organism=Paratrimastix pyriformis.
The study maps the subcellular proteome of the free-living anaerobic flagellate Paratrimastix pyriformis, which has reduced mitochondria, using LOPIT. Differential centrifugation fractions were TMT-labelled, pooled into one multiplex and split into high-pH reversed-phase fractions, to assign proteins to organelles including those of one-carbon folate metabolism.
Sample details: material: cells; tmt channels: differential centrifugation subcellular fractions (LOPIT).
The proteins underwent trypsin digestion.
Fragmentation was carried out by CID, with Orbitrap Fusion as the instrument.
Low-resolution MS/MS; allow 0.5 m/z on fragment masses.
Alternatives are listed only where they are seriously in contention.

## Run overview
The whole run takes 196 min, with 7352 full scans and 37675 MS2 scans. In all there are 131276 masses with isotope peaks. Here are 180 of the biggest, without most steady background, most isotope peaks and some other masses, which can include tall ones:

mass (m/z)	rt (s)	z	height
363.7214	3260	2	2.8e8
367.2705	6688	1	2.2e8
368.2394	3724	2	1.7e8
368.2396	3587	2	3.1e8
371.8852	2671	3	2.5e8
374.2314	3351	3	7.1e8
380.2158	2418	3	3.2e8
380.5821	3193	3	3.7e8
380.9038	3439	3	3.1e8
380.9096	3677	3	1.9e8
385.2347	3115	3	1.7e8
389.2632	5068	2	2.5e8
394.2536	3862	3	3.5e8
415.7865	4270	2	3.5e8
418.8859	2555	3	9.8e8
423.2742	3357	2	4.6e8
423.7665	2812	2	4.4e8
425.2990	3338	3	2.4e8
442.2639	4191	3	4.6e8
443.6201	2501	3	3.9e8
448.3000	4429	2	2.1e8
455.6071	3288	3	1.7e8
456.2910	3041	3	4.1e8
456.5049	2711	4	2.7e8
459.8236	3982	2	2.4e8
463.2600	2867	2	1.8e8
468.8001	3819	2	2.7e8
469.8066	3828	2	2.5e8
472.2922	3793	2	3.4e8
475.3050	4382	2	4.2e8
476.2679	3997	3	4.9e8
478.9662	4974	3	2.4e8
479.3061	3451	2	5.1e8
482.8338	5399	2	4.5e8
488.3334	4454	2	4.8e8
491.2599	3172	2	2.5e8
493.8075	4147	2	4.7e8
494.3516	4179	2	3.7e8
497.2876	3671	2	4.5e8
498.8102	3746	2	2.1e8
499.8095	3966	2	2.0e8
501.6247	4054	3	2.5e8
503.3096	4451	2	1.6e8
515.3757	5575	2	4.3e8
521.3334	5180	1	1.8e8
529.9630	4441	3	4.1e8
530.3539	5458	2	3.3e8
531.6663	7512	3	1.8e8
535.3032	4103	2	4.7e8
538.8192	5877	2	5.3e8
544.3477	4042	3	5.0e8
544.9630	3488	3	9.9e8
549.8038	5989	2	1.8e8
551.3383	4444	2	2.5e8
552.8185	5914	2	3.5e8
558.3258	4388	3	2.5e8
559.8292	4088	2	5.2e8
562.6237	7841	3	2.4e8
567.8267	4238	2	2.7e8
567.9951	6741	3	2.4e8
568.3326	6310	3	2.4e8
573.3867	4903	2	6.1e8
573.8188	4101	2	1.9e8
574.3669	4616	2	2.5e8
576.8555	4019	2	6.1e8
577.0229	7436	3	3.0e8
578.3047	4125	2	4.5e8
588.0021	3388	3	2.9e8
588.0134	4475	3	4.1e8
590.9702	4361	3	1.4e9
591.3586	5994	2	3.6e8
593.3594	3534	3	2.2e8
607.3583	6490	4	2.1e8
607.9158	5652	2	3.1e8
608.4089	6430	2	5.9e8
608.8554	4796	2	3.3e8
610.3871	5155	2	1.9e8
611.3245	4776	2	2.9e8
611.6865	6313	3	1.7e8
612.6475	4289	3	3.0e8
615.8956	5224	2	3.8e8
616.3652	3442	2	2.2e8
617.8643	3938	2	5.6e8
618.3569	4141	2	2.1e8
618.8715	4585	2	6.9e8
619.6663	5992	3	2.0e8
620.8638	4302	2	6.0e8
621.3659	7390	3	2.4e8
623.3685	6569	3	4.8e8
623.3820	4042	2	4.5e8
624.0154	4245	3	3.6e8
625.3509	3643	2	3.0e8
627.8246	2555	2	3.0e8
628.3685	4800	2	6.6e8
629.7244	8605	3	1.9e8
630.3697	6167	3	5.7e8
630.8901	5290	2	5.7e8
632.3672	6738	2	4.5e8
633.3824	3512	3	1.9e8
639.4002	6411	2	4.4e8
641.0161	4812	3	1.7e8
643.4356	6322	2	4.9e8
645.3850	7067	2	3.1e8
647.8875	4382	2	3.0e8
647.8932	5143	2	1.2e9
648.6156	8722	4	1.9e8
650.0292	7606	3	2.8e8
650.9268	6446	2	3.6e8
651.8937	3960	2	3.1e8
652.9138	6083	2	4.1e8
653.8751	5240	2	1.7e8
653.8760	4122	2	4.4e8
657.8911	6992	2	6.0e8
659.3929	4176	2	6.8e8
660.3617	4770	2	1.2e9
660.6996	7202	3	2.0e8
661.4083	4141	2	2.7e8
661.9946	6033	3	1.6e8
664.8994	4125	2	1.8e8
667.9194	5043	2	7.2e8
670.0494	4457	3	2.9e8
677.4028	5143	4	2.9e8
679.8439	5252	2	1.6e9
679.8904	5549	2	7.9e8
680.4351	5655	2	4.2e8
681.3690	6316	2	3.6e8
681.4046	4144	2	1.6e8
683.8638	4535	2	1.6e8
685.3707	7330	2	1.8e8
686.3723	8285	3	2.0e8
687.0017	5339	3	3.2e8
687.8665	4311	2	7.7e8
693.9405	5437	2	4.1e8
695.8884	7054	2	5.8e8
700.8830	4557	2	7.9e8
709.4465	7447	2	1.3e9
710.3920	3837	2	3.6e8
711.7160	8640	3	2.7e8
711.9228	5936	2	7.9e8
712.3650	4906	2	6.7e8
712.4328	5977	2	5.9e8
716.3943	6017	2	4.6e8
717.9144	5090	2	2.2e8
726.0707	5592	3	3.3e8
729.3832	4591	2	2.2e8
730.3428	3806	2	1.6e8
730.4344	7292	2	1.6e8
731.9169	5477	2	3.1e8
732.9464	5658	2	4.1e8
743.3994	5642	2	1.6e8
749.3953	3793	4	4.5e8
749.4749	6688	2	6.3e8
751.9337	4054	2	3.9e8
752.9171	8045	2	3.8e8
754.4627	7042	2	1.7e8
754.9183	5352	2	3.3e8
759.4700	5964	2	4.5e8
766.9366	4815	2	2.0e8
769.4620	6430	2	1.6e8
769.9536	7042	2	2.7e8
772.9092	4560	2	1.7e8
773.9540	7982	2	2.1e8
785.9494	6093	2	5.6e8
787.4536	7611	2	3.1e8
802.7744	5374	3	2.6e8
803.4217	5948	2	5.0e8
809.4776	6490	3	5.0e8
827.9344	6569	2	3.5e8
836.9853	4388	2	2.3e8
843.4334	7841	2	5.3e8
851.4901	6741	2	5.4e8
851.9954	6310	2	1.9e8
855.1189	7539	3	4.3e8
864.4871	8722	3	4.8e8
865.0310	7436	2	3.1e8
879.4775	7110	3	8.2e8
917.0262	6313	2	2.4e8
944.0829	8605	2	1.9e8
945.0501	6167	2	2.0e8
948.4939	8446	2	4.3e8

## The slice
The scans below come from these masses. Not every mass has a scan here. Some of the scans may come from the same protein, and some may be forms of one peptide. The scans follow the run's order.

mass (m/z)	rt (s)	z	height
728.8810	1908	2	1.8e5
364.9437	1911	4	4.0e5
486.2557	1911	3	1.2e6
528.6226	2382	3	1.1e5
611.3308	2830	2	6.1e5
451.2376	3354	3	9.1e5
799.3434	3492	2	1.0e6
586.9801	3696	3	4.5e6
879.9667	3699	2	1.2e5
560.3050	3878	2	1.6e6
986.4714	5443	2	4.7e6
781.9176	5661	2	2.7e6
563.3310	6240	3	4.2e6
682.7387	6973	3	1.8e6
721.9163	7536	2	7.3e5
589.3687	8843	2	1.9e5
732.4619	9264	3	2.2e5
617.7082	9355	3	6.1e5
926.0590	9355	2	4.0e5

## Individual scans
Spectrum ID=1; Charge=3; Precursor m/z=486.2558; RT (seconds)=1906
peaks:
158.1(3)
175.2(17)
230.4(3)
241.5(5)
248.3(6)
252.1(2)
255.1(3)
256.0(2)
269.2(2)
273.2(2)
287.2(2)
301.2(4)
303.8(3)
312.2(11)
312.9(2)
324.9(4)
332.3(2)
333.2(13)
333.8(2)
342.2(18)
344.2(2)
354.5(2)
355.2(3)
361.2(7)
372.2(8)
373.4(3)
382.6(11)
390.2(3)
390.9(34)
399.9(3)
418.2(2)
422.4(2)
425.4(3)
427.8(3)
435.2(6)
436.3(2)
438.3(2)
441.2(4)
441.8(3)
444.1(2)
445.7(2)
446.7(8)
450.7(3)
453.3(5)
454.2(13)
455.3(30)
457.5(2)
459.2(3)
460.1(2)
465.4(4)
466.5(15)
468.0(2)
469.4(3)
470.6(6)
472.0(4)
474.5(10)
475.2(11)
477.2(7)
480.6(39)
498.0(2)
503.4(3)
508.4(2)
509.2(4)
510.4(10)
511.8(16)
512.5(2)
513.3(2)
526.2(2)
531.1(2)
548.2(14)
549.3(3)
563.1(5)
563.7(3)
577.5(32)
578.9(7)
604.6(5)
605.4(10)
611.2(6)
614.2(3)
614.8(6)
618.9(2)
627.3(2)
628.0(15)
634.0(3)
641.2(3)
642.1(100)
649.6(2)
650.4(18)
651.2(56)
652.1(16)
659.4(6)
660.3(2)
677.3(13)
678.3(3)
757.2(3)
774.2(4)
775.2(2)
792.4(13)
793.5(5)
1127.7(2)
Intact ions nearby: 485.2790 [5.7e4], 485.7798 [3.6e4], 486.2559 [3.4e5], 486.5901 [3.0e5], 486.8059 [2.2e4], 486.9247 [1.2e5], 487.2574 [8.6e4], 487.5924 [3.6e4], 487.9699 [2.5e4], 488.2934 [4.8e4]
Potential peptides: {"(tmt)-AAHRDEIMER": 0.99}
Identified fragments:
642.1,b9^2
480.6,parent-18^3
390.9,b5^2
577.5,b8^2
455.3,b6^2
175.2,y1
511.8,b7^2
548.2,y4
333.2,b4^2
792.4,y6
677.3,y5
475.2,y7^2
372.2,b2
435.2,y3
793.5,y6 M+1
509.2,b3
301.2,b1
549.3,y4 M+1
678.3,y5 M+1
158.1,y1-17
436.3,y3 M+1

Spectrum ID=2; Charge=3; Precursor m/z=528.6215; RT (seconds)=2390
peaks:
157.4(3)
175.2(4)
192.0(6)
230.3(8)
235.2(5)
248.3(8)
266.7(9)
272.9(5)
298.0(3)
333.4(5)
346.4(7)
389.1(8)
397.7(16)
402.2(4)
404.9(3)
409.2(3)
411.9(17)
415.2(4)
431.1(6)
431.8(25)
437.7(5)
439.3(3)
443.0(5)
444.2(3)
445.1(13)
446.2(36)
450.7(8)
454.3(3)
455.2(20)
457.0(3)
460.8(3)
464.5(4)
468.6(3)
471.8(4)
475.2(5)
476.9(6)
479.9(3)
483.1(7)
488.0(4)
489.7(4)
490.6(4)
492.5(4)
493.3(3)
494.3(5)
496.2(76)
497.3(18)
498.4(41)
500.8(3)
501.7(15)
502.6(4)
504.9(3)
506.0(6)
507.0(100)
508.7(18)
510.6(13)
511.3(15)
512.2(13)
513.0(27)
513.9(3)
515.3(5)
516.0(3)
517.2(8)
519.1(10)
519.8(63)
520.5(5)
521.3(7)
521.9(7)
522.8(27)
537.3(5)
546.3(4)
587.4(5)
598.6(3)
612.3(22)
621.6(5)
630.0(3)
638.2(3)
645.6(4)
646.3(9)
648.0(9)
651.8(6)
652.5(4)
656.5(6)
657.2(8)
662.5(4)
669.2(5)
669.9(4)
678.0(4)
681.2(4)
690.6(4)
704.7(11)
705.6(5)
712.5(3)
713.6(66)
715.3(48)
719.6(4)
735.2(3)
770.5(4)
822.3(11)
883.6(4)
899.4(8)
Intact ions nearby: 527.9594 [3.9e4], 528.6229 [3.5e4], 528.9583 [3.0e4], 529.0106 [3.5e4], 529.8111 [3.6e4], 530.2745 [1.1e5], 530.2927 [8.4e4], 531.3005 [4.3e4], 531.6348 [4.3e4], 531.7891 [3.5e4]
Potential peptides: unidentified

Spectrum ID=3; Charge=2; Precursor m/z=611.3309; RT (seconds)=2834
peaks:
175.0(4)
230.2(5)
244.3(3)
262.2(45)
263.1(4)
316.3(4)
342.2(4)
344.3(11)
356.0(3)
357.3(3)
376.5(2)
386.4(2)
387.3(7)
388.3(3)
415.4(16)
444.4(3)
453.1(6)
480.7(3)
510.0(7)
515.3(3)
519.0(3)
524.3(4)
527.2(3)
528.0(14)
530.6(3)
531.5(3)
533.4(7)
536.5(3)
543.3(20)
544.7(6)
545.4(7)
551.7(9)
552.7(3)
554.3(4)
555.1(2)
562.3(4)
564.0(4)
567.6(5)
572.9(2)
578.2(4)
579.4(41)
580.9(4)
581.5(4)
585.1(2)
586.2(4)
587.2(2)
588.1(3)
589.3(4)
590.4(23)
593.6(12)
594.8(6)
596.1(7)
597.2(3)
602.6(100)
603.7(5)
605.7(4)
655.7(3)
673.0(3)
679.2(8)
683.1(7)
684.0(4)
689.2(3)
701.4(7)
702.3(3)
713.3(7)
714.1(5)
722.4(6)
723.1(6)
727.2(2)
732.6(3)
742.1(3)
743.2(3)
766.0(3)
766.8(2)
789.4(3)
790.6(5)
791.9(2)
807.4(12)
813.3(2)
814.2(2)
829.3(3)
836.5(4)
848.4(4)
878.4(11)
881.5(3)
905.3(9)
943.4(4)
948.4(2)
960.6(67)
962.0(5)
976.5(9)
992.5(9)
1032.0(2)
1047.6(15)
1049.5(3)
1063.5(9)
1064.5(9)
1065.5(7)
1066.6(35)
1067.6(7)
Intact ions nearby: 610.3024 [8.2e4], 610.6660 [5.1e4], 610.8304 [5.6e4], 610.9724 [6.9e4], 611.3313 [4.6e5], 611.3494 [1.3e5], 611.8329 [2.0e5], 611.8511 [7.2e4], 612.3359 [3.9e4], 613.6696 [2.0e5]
Potential peptides: {"(tmt)-NAQASFGAAR": 0.99}
Identified fragments:
602.6,parent-18^2
543.3,b3
415.4,b2
1047.6,b9
807.4,y8
878.4,y9
344.3,b1
976.5,b8
905.3,b7
679.2,y7
701.4,b5
387.3,a2
175.0,y1
848.4,b6
789.4,y8-18
702.3,b5 M+1
515.3,a3

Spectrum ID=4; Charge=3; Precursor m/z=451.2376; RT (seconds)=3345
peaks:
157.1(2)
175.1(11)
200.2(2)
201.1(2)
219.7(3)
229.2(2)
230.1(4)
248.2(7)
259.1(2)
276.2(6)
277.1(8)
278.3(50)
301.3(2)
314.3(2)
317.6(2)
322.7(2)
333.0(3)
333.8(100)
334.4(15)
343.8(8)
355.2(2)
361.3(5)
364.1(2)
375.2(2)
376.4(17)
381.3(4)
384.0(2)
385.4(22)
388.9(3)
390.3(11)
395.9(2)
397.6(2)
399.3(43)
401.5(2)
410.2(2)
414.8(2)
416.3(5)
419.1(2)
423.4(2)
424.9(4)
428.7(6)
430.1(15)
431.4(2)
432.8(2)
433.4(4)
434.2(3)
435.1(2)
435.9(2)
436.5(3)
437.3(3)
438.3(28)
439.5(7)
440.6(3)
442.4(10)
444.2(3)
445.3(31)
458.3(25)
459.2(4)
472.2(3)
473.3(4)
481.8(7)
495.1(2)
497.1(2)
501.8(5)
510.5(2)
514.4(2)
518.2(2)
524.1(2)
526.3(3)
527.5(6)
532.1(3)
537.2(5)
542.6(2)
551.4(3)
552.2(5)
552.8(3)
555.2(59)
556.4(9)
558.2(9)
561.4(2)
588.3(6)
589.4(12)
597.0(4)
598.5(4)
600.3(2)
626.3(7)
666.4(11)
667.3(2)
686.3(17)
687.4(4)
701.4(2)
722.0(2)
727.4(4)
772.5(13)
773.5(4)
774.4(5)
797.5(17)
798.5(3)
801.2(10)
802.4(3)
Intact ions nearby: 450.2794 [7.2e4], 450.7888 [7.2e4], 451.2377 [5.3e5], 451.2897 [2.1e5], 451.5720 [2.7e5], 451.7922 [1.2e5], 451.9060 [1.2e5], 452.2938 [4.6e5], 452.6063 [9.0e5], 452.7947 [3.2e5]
Potential peptides: {"(tmt)-AHLDMPPADR": 0.99}
Identified fragments:
333.8,b4^2
555.2,y5
278.3,y5^2
399.3,b5^2
445.3,parent-18^3
438.3,b2
458.3,y4
686.3,y6
797.5,b5
589.4,b9^2
175.1,y1
666.4,b4
390.3,b5-18^2
801.2,y7
556.4,y5 M+1
439.5,b2 M+1
361.3,y3
459.2,y4 M+1
687.4,y6 M+1
798.5,b5 M+1
551.4,b3
526.3,y9^2
802.4,y7 M+1
301.3,b1
667.3,b4 M+1

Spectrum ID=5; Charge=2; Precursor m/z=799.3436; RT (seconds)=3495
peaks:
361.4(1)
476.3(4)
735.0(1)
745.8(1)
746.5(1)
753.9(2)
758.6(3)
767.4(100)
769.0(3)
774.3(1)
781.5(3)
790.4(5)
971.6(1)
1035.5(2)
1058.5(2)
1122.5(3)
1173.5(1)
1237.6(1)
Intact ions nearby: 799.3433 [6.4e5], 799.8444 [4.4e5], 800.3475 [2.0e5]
Potential peptides: {"(tmt)-MDM(ox)NSPNPC(cam)MR": 0.85, "(tmt)-MDMNSPNPC(cam)M(ox)R": 0.05}
Positional isomers that this scan does not fully resolve.
Identified fragments for the first candidate:
790.4,parent-18^2
476.3,b2
1122.5,y9
1035.5,b7

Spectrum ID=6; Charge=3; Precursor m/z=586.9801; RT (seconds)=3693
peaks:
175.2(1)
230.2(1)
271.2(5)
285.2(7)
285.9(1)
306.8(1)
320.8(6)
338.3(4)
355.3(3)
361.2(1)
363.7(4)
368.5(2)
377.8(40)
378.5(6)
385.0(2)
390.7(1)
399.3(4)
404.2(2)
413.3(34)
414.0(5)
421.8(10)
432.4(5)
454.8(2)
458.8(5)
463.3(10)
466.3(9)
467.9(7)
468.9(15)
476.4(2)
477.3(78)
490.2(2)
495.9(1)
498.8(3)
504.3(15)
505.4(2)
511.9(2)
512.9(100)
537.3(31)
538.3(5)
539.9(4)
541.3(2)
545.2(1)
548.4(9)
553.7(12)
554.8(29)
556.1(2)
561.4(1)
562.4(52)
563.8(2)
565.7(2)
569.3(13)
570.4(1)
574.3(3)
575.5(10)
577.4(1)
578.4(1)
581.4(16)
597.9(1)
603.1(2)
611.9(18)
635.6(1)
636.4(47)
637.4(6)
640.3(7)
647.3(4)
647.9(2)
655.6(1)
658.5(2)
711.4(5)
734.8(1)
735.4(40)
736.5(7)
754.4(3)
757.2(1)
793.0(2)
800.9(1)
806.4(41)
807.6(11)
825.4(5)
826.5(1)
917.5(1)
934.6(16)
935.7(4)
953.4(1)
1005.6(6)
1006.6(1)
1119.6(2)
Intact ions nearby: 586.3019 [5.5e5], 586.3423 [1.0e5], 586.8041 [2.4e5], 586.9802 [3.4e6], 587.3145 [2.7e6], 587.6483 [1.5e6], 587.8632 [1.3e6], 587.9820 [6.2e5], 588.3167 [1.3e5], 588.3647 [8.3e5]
Potential peptides: {"(tmt)-MAHANAQAVVAQYR": 0.99}
Identified fragments:
512.9,b8^2
477.3,b7^2
562.4,b9^2
636.4,y5
806.4,y7
735.4,y6
377.8,b5^2
413.3,b6^2
537.3,y4
611.9,b10^2
581.4,parent-18^3
934.6,y8
504.3,b8-17^2 or b8-18^2
569.3,b3
553.7,b9-18^2 or b9-17^2
807.6,y7 M+1
466.3,y3
467.9,y8^2
285.2,b3^2
736.5,y6 M+1
640.3,b4
637.4,y5 M+1
1005.6,y9
320.8,b4^2
825.4,b6
538.3,y4 M+1
711.4,b12^2
432.4,b2
647.3,b11^2
338.3,y2
935.7,y8 M+1
754.4,b5
1119.6,y10
826.5,b6 M+1
570.4,b3 M+1

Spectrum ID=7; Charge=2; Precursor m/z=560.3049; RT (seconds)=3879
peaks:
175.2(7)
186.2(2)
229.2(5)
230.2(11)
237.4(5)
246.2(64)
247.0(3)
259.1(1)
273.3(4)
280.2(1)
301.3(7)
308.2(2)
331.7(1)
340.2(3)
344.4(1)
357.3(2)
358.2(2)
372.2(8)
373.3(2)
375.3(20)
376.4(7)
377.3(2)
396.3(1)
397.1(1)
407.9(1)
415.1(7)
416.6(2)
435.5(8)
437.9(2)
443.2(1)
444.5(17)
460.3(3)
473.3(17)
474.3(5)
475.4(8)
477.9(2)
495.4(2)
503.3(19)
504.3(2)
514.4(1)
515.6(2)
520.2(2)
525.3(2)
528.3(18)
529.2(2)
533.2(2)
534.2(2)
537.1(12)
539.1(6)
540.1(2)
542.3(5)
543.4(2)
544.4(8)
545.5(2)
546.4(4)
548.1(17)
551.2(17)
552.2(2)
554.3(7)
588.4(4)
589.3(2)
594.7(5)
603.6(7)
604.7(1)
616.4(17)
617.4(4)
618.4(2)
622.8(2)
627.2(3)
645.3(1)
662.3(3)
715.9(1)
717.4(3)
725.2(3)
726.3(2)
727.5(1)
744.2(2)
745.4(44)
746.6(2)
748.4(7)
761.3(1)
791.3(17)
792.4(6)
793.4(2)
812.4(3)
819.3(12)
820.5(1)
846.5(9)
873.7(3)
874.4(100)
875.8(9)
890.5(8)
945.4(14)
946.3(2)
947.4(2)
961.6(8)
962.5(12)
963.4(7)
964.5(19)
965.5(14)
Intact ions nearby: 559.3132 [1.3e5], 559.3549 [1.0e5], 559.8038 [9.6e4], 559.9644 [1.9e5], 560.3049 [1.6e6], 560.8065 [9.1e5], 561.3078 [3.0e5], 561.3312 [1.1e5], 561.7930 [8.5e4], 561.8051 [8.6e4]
Potential peptides: {"(tmt)-AAMLEEAR": 0.99}
Identified fragments:
874.4,b6
246.2,y2
745.4,b5
375.3,y3
503.3,b3
616.4,b4
551.2,parent-18^2
945.4,b7
819.3,y7
846.5,a6
475.4,a3
372.2,b2
748.4,y6
175.2,y1
376.4,y3 M+1
301.3,b1
229.2,y2-17
273.3,a1
588.4,a4
746.6,b5 M+1
357.3,y3-18
946.3,b7 M+1
373.3,b2 M+1
820.5,y7 M+1

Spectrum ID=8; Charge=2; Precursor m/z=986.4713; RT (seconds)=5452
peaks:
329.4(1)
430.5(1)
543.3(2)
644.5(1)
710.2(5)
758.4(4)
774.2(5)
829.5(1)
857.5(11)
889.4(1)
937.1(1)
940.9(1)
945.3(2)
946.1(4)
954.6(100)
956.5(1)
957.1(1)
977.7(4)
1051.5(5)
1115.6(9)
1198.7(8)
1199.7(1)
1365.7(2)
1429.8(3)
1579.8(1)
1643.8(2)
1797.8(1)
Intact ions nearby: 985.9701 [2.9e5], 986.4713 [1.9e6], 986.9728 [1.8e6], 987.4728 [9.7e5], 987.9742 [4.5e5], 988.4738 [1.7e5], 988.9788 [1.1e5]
Potential peptides: {"(tmt)-VTITNVPEDYC(cam)EM(ox)R": 0.99}
Identified fragments:
954.6,b7
857.5,b6
1115.6,y8
1198.7,b9
774.2,y5
758.4,b5
977.7,parent-18^2
1429.8,y11
543.3,b3
1643.8,y13
889.4,y6
329.4,b1
1199.7,b9 M+1
1797.8,b13
644.5,b4

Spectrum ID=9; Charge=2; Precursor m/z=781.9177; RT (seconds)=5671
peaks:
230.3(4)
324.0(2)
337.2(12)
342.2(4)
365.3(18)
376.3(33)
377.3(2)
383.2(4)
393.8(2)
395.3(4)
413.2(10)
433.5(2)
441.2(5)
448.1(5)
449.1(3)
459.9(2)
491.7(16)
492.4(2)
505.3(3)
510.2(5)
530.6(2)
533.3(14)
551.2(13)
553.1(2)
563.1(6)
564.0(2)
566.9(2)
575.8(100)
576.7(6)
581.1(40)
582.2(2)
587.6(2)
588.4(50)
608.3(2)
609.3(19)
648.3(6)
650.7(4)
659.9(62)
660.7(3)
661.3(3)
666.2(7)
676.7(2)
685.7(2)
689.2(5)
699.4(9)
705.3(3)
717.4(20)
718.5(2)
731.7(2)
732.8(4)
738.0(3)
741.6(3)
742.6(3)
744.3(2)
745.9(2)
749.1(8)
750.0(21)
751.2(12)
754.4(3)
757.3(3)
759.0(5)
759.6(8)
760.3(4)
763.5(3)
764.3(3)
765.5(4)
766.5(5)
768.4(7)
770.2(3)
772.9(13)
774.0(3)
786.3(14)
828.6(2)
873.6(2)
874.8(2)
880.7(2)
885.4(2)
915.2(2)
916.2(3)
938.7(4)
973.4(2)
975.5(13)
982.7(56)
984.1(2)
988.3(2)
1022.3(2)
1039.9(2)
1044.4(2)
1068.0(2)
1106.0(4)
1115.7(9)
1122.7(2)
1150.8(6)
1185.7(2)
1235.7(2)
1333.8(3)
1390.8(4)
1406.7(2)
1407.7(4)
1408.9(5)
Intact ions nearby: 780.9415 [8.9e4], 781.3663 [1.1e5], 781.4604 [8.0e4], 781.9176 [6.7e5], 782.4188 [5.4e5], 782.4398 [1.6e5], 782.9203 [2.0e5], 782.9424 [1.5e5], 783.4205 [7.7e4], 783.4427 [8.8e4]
Potential peptides: {"(ac)-SDPAPAPVPTPDK(tmt)": 0.99}
Identified fragments:
575.8,y9^2
659.9,y11^2
982.7,y7
588.4,y3
581.1,b6
376.3,y1
717.4,y12^2
491.7,y7^2
786.3,y5
975.5,b10
772.9,parent-18^2
413.2,b4
768.4,y5-18
1150.8,y9
510.2,b5
342.2,b3
582.2,b6 M+1
377.3,y1 M+1

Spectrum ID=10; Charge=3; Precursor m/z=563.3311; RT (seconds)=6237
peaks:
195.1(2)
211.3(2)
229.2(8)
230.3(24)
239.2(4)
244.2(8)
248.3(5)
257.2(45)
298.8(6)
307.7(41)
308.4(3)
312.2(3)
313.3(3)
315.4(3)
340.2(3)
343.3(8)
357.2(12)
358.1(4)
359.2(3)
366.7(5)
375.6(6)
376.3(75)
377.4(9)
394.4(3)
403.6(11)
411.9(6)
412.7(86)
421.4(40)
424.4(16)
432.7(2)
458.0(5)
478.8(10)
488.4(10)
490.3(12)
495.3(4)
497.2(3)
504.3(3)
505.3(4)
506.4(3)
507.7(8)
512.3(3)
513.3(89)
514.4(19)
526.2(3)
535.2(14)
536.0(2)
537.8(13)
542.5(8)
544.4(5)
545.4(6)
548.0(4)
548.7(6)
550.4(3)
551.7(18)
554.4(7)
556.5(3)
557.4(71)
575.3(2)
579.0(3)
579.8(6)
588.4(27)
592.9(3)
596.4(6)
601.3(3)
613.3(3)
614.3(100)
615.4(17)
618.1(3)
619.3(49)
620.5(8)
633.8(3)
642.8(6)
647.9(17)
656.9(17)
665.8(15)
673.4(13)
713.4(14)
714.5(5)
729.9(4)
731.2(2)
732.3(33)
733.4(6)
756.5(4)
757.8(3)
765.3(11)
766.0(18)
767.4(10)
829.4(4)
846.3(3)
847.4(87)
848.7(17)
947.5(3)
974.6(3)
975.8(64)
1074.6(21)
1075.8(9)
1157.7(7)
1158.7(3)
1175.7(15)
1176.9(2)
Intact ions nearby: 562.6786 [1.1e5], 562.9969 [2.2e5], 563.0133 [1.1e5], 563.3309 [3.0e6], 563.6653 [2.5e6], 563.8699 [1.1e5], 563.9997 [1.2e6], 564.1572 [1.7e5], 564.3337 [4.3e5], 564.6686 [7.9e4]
Potential peptides: {"(tmt)-LFELDQVTHK(tmt)": 0.99}
Identified fragments:
614.3,y3
513.3,y2
847.4,b5
376.3,y1
557.4,parent-18^3
619.3,b3
257.2,y2^2
307.7,y3^2
421.4,y5^2
732.3,b4
588.4,b8^2
1074.6,b7
514.4,y2 M+1
647.9,b9-18^2
615.4,y3 M+1
656.9,b9^2
424.4,b5^2
1175.7,b8
535.2,y7^2
713.4,y4
673.4,y9^2
537.8,b7^2
357.2,y4^2 or y7^3
490.3,b2
488.4,b6^2
478.8,y6^2
377.4,y1 M+1
1075.8,b7 M+1
343.3,b1
733.4,b4 M+1
495.3,y2-18
601.3,b3-18
1176.9,b8 M+1

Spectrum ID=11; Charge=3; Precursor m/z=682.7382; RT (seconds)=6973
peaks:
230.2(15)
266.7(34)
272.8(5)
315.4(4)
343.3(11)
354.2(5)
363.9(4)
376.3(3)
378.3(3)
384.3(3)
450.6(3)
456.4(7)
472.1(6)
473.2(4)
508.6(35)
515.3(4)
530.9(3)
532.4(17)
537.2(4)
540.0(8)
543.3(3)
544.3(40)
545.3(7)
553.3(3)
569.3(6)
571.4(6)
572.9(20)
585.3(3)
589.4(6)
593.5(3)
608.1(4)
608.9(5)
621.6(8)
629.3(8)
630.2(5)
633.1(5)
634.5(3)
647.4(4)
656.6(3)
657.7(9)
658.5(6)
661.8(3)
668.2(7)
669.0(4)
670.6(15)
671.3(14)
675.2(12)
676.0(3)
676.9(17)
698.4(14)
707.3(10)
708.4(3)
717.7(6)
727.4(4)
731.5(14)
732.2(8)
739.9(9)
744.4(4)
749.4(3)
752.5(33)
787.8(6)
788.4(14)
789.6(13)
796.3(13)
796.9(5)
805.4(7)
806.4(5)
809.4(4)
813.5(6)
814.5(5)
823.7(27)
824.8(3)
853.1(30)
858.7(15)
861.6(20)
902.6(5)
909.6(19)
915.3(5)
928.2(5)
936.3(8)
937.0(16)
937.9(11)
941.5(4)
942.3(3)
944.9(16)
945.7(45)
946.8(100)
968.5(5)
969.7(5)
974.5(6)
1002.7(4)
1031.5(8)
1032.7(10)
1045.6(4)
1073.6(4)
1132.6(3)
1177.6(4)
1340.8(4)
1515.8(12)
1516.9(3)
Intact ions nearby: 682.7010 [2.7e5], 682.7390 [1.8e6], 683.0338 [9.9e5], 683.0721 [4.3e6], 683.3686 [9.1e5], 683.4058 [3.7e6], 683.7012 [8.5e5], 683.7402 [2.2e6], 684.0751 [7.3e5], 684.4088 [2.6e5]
Potential peptides: {"(tmt)-TVLK(tmt)DELGFLAPER": 0.99}
Identified fragments:
508.6,b5^2
752.5,y11^2
823.7,b11^2
572.9,b6^2 or y13^3
676.9,parent-18^3
937.0,b13^2
858.7,y13^2
731.5,b9^2
788.4,b10^2
657.7,b8^2
540.0,y12^3
1031.5,y9
472.1,y4
902.6,y8
515.3,a3
585.3,y5
543.3,b3

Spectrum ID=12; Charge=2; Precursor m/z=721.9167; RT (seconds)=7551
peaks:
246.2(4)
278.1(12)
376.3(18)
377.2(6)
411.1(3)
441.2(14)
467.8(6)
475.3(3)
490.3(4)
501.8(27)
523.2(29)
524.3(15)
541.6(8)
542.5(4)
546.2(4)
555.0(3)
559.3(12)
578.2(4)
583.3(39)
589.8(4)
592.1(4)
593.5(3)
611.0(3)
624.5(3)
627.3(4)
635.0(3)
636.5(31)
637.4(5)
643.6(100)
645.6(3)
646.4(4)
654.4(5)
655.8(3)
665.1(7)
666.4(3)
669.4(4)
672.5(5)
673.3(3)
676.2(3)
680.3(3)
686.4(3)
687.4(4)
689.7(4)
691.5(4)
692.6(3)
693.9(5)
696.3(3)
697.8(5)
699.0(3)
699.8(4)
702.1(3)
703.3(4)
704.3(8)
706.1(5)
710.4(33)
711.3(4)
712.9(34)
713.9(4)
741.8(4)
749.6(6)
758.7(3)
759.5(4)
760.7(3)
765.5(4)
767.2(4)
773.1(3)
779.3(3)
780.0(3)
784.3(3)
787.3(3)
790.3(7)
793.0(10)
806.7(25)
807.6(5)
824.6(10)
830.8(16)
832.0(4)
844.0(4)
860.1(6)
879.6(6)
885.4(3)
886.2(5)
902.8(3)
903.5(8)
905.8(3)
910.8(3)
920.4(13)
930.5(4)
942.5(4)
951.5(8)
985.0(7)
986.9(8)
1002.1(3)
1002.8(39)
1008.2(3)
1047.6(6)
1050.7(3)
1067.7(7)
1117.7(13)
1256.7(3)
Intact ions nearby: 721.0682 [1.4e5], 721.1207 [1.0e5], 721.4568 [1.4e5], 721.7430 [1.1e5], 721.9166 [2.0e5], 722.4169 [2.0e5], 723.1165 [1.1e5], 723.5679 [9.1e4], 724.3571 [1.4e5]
Potential peptides: {"YNYPVGLLFK(tmt)": 0.99}
Identified fragments:
583.3,y8^2
1002.8,y7
712.9,parent-18^2
636.5,y3
523.2,y2
501.8,y7^2
806.7,y5
376.3,y1
441.2,b3
920.4,b8
278.1,b2
903.5,b8-17
790.3,b7-17
1067.7,b9
377.2,y1 M+1
749.6,y4
807.6,y5 M+1
905.8,y6

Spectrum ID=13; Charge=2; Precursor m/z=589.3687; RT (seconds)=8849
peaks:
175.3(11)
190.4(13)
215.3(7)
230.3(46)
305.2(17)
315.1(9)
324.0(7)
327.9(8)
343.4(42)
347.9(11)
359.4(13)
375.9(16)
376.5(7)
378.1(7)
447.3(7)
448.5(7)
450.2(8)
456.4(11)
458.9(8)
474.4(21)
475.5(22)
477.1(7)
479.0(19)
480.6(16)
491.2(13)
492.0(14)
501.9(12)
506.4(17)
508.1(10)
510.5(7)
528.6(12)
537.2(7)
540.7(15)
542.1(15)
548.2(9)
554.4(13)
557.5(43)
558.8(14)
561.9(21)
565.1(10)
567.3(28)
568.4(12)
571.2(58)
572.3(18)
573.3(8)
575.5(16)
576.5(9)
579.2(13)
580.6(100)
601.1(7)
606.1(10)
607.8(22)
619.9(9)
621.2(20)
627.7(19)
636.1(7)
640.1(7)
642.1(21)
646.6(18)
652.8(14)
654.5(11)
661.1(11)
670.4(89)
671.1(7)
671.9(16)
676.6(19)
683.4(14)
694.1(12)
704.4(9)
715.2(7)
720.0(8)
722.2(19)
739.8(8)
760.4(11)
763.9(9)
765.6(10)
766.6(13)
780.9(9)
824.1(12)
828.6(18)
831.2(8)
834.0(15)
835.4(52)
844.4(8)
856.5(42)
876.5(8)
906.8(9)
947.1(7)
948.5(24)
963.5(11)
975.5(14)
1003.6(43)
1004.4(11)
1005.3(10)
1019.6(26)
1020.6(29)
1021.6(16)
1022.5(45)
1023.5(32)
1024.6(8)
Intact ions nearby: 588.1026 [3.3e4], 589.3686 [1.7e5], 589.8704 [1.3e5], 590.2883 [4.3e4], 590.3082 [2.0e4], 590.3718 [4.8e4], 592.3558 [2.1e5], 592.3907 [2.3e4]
Potential peptides: {"(tmt)-LLTLWFR": 0.80, "another sequence or form": 0.20}
Identified fragments:
580.6,parent-18^2
670.4,b4
835.4,y6
1003.6,b6
557.5,b3
343.4,b1
856.5,b5
621.2,y4
722.2,y5
491.2,y3-17
1004.4,b6 M+1
456.4,b2
175.3,y1
508.1,y3
315.1,a1

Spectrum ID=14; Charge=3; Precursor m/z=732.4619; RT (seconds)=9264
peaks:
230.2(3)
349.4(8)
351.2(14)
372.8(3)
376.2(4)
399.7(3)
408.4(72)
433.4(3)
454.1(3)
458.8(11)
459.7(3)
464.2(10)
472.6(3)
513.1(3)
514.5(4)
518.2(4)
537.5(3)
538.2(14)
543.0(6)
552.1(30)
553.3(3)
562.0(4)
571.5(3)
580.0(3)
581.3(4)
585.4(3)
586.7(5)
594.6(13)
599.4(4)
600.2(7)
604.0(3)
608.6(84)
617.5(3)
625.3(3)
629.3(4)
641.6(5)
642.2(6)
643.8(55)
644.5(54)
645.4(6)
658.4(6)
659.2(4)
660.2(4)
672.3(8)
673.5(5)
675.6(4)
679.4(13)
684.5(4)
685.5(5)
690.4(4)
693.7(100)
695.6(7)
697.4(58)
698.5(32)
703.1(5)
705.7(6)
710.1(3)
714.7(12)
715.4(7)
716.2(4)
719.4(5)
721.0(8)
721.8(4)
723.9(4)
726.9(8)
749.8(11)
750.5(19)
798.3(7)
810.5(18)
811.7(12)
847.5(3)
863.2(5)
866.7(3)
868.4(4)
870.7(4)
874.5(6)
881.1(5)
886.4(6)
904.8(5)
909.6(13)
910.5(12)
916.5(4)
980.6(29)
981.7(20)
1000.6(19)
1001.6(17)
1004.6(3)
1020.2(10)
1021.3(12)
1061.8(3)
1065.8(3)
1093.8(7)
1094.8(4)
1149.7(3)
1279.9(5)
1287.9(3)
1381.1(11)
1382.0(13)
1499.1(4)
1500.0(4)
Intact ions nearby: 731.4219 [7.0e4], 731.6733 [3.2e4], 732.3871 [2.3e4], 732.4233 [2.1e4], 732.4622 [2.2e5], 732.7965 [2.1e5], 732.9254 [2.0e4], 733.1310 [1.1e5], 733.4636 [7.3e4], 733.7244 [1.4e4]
Potential peptides: {"(tmt)-K(tmt)IDTWLAVLPQIIAR": 0.99}
Identified fragments:
693.7,b8^2
608.6,b6^2
408.4,b3^2
697.4,y6
643.8,b7^2
698.5,y6 M+1
552.1,b5^2
980.6,y9
981.7,y9 M+1
810.5,y7
351.2,b2^2
679.4,y6-18
909.6,y8
811.7,y7 M+1
458.8,b4^2
749.8,b9^2
349.4,y6^2
600.2,y5
1093.8,y10
1279.9,y11
1499.1,b9
1500.0,b9 M+1
916.5,b4
1094.8,y10 M+1

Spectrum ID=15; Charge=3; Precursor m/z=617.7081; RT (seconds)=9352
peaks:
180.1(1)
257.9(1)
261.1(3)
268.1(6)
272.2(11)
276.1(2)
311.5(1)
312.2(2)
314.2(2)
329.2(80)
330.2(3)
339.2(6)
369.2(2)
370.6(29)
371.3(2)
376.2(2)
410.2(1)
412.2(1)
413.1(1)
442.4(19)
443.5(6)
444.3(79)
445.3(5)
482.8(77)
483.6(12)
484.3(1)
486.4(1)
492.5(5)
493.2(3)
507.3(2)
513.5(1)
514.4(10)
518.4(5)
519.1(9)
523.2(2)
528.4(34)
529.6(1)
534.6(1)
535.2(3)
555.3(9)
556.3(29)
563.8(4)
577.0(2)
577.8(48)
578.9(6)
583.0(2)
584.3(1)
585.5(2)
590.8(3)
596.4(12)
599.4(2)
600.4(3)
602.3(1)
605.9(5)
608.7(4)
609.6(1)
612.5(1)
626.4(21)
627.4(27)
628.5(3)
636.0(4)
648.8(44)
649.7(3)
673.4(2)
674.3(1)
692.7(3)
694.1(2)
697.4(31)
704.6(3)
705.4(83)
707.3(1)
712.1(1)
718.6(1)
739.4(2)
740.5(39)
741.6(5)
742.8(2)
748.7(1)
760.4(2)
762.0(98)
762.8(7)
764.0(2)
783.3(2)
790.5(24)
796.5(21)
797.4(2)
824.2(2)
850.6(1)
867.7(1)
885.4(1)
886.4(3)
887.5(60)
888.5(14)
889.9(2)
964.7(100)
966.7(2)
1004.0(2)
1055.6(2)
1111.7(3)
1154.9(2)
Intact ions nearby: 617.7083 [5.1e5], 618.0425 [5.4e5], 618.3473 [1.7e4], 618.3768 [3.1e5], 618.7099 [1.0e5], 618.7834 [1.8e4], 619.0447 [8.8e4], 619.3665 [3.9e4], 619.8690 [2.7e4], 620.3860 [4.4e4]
Potential peptides: {"(tmt)-VNALLM(ox)PAVAALLGPR": 0.99}
Identified fragments:
964.7,y10
762.0,y15^2 or b13^2
329.2,y3 or b1
444.3,b6^2
482.8,y10^2
887.5,b6
577.8,b9^2
648.8,b11^2
740.5,b5
528.4,b8^2
697.4,y7
556.3,y11^2
627.4,b4
790.5,b14^2
796.5,y8
626.4,y6
442.4,y4
888.5,b6 M+1
272.2,y2
514.4,b3
555.3,y5
443.5,y4 M+1
741.6,b5 M+1
1111.7,y11
628.5,b4 M+1
797.4,y8 M+1
1055.6,b8

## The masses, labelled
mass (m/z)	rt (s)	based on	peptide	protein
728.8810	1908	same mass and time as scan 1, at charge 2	(tmt)-AAHRDEIMER	glutamine--tRNA ligase (A0ABQ8URK0)
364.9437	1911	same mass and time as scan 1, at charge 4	(tmt)-AAHRDEIMER	glutamine--tRNA ligase (A0ABQ8URK0)
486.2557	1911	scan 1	(tmt)-AAHRDEIMER	glutamine--tRNA ligase (A0ABQ8URK0)
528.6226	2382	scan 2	unknown	-
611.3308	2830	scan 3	(tmt)-NAQASFGAAR	Serine/threonine-protein kinase TOR (A0ABQ8USE4)
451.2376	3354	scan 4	(tmt)-AHLDMPPADR	GPI ethanolamine phosphate transferase 1 (A0ABQ8UNJ2)
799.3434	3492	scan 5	(tmt)-MDM(ox)NSPNPC(cam)MR (site uncertain)	glutamine--tRNA ligase (A0ABQ8URK0)
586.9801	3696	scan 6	(tmt)-MAHANAQAVVAQYR	GPI ethanolamine phosphate transferase 1 (A0ABQ8UNJ2)
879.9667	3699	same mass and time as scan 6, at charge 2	(tmt)-MAHANAQAVVAQYR	GPI ethanolamine phosphate transferase 1 (A0ABQ8UNJ2)
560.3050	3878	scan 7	(tmt)-AAMLEEAR	Uncharacterized protein (A0ABQ8UIM6)
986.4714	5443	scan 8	(tmt)-VTITNVPEDYC(cam)EM(ox)R	glutamine--tRNA ligase (A0ABQ8URK0)
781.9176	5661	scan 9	(ac)-SDPAPAPVPTPDK(tmt)	glutamine--tRNA ligase (A0ABQ8URK0)
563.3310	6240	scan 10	(tmt)-LFELDQVTHK(tmt)	GPI ethanolamine phosphate transferase 1 (A0ABQ8UNJ2)
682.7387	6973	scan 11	(tmt)-TVLK(tmt)DELGFLAPER	Uncharacterized protein (A0ABQ8UIM6)
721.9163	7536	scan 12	YNYPVGLLFK(tmt)	glutamine--tRNA ligase (A0ABQ8URK0)
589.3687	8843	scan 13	(tmt)-LLTLWFR (uncertain)	Serine/threonine-protein kinase TOR (A0ABQ8USE4), if the peptide is right
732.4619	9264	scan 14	(tmt)-K(tmt)IDTWLAVLPQIIAR	Serine/threonine-protein kinase TOR (A0ABQ8USE4)
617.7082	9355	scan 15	(tmt)-VNALLM(ox)PAVAALLGPR	glutamine--tRNA ligase (A0ABQ8URK0)
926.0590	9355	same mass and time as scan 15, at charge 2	(tmt)-VNALLM(ox)PAVAALLGPR	glutamine--tRNA ligase (A0ABQ8URK0)

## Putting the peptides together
- Scans 1, 5, 8, 9, 12 and 15: 6 peptides of glutamine--tRNA ligase (PAPYR_2615, A0ABQ8URK0). These scans cover residues 2-14, 105-114, 116-125, 139-154, 385-395 and 559-572 of its 764 residues.
- Scans 3 and 14: 2 peptides of Serine/threonine-protein kinase TOR (PAPYR_2437, A0ABQ8USE4). These scans cover residues 1861-1870 and 1960-1974 of its 2046 residues. Scan 13 may belong here too.
- Scans 4, 6 and 10: 3 peptides of GPI ethanolamine phosphate transferase 1 (PAPYR_3741, A0ABQ8UNJ2). These scans cover residues 60-69, 372-381 and 384-397 of its 946 residues.
- Scans 7 and 11: 2 peptides of Uncharacterized protein (PAPYR_5148, A0ABQ8UIM6). These scans cover residues 52-65 and 555-562 of its 656 residues.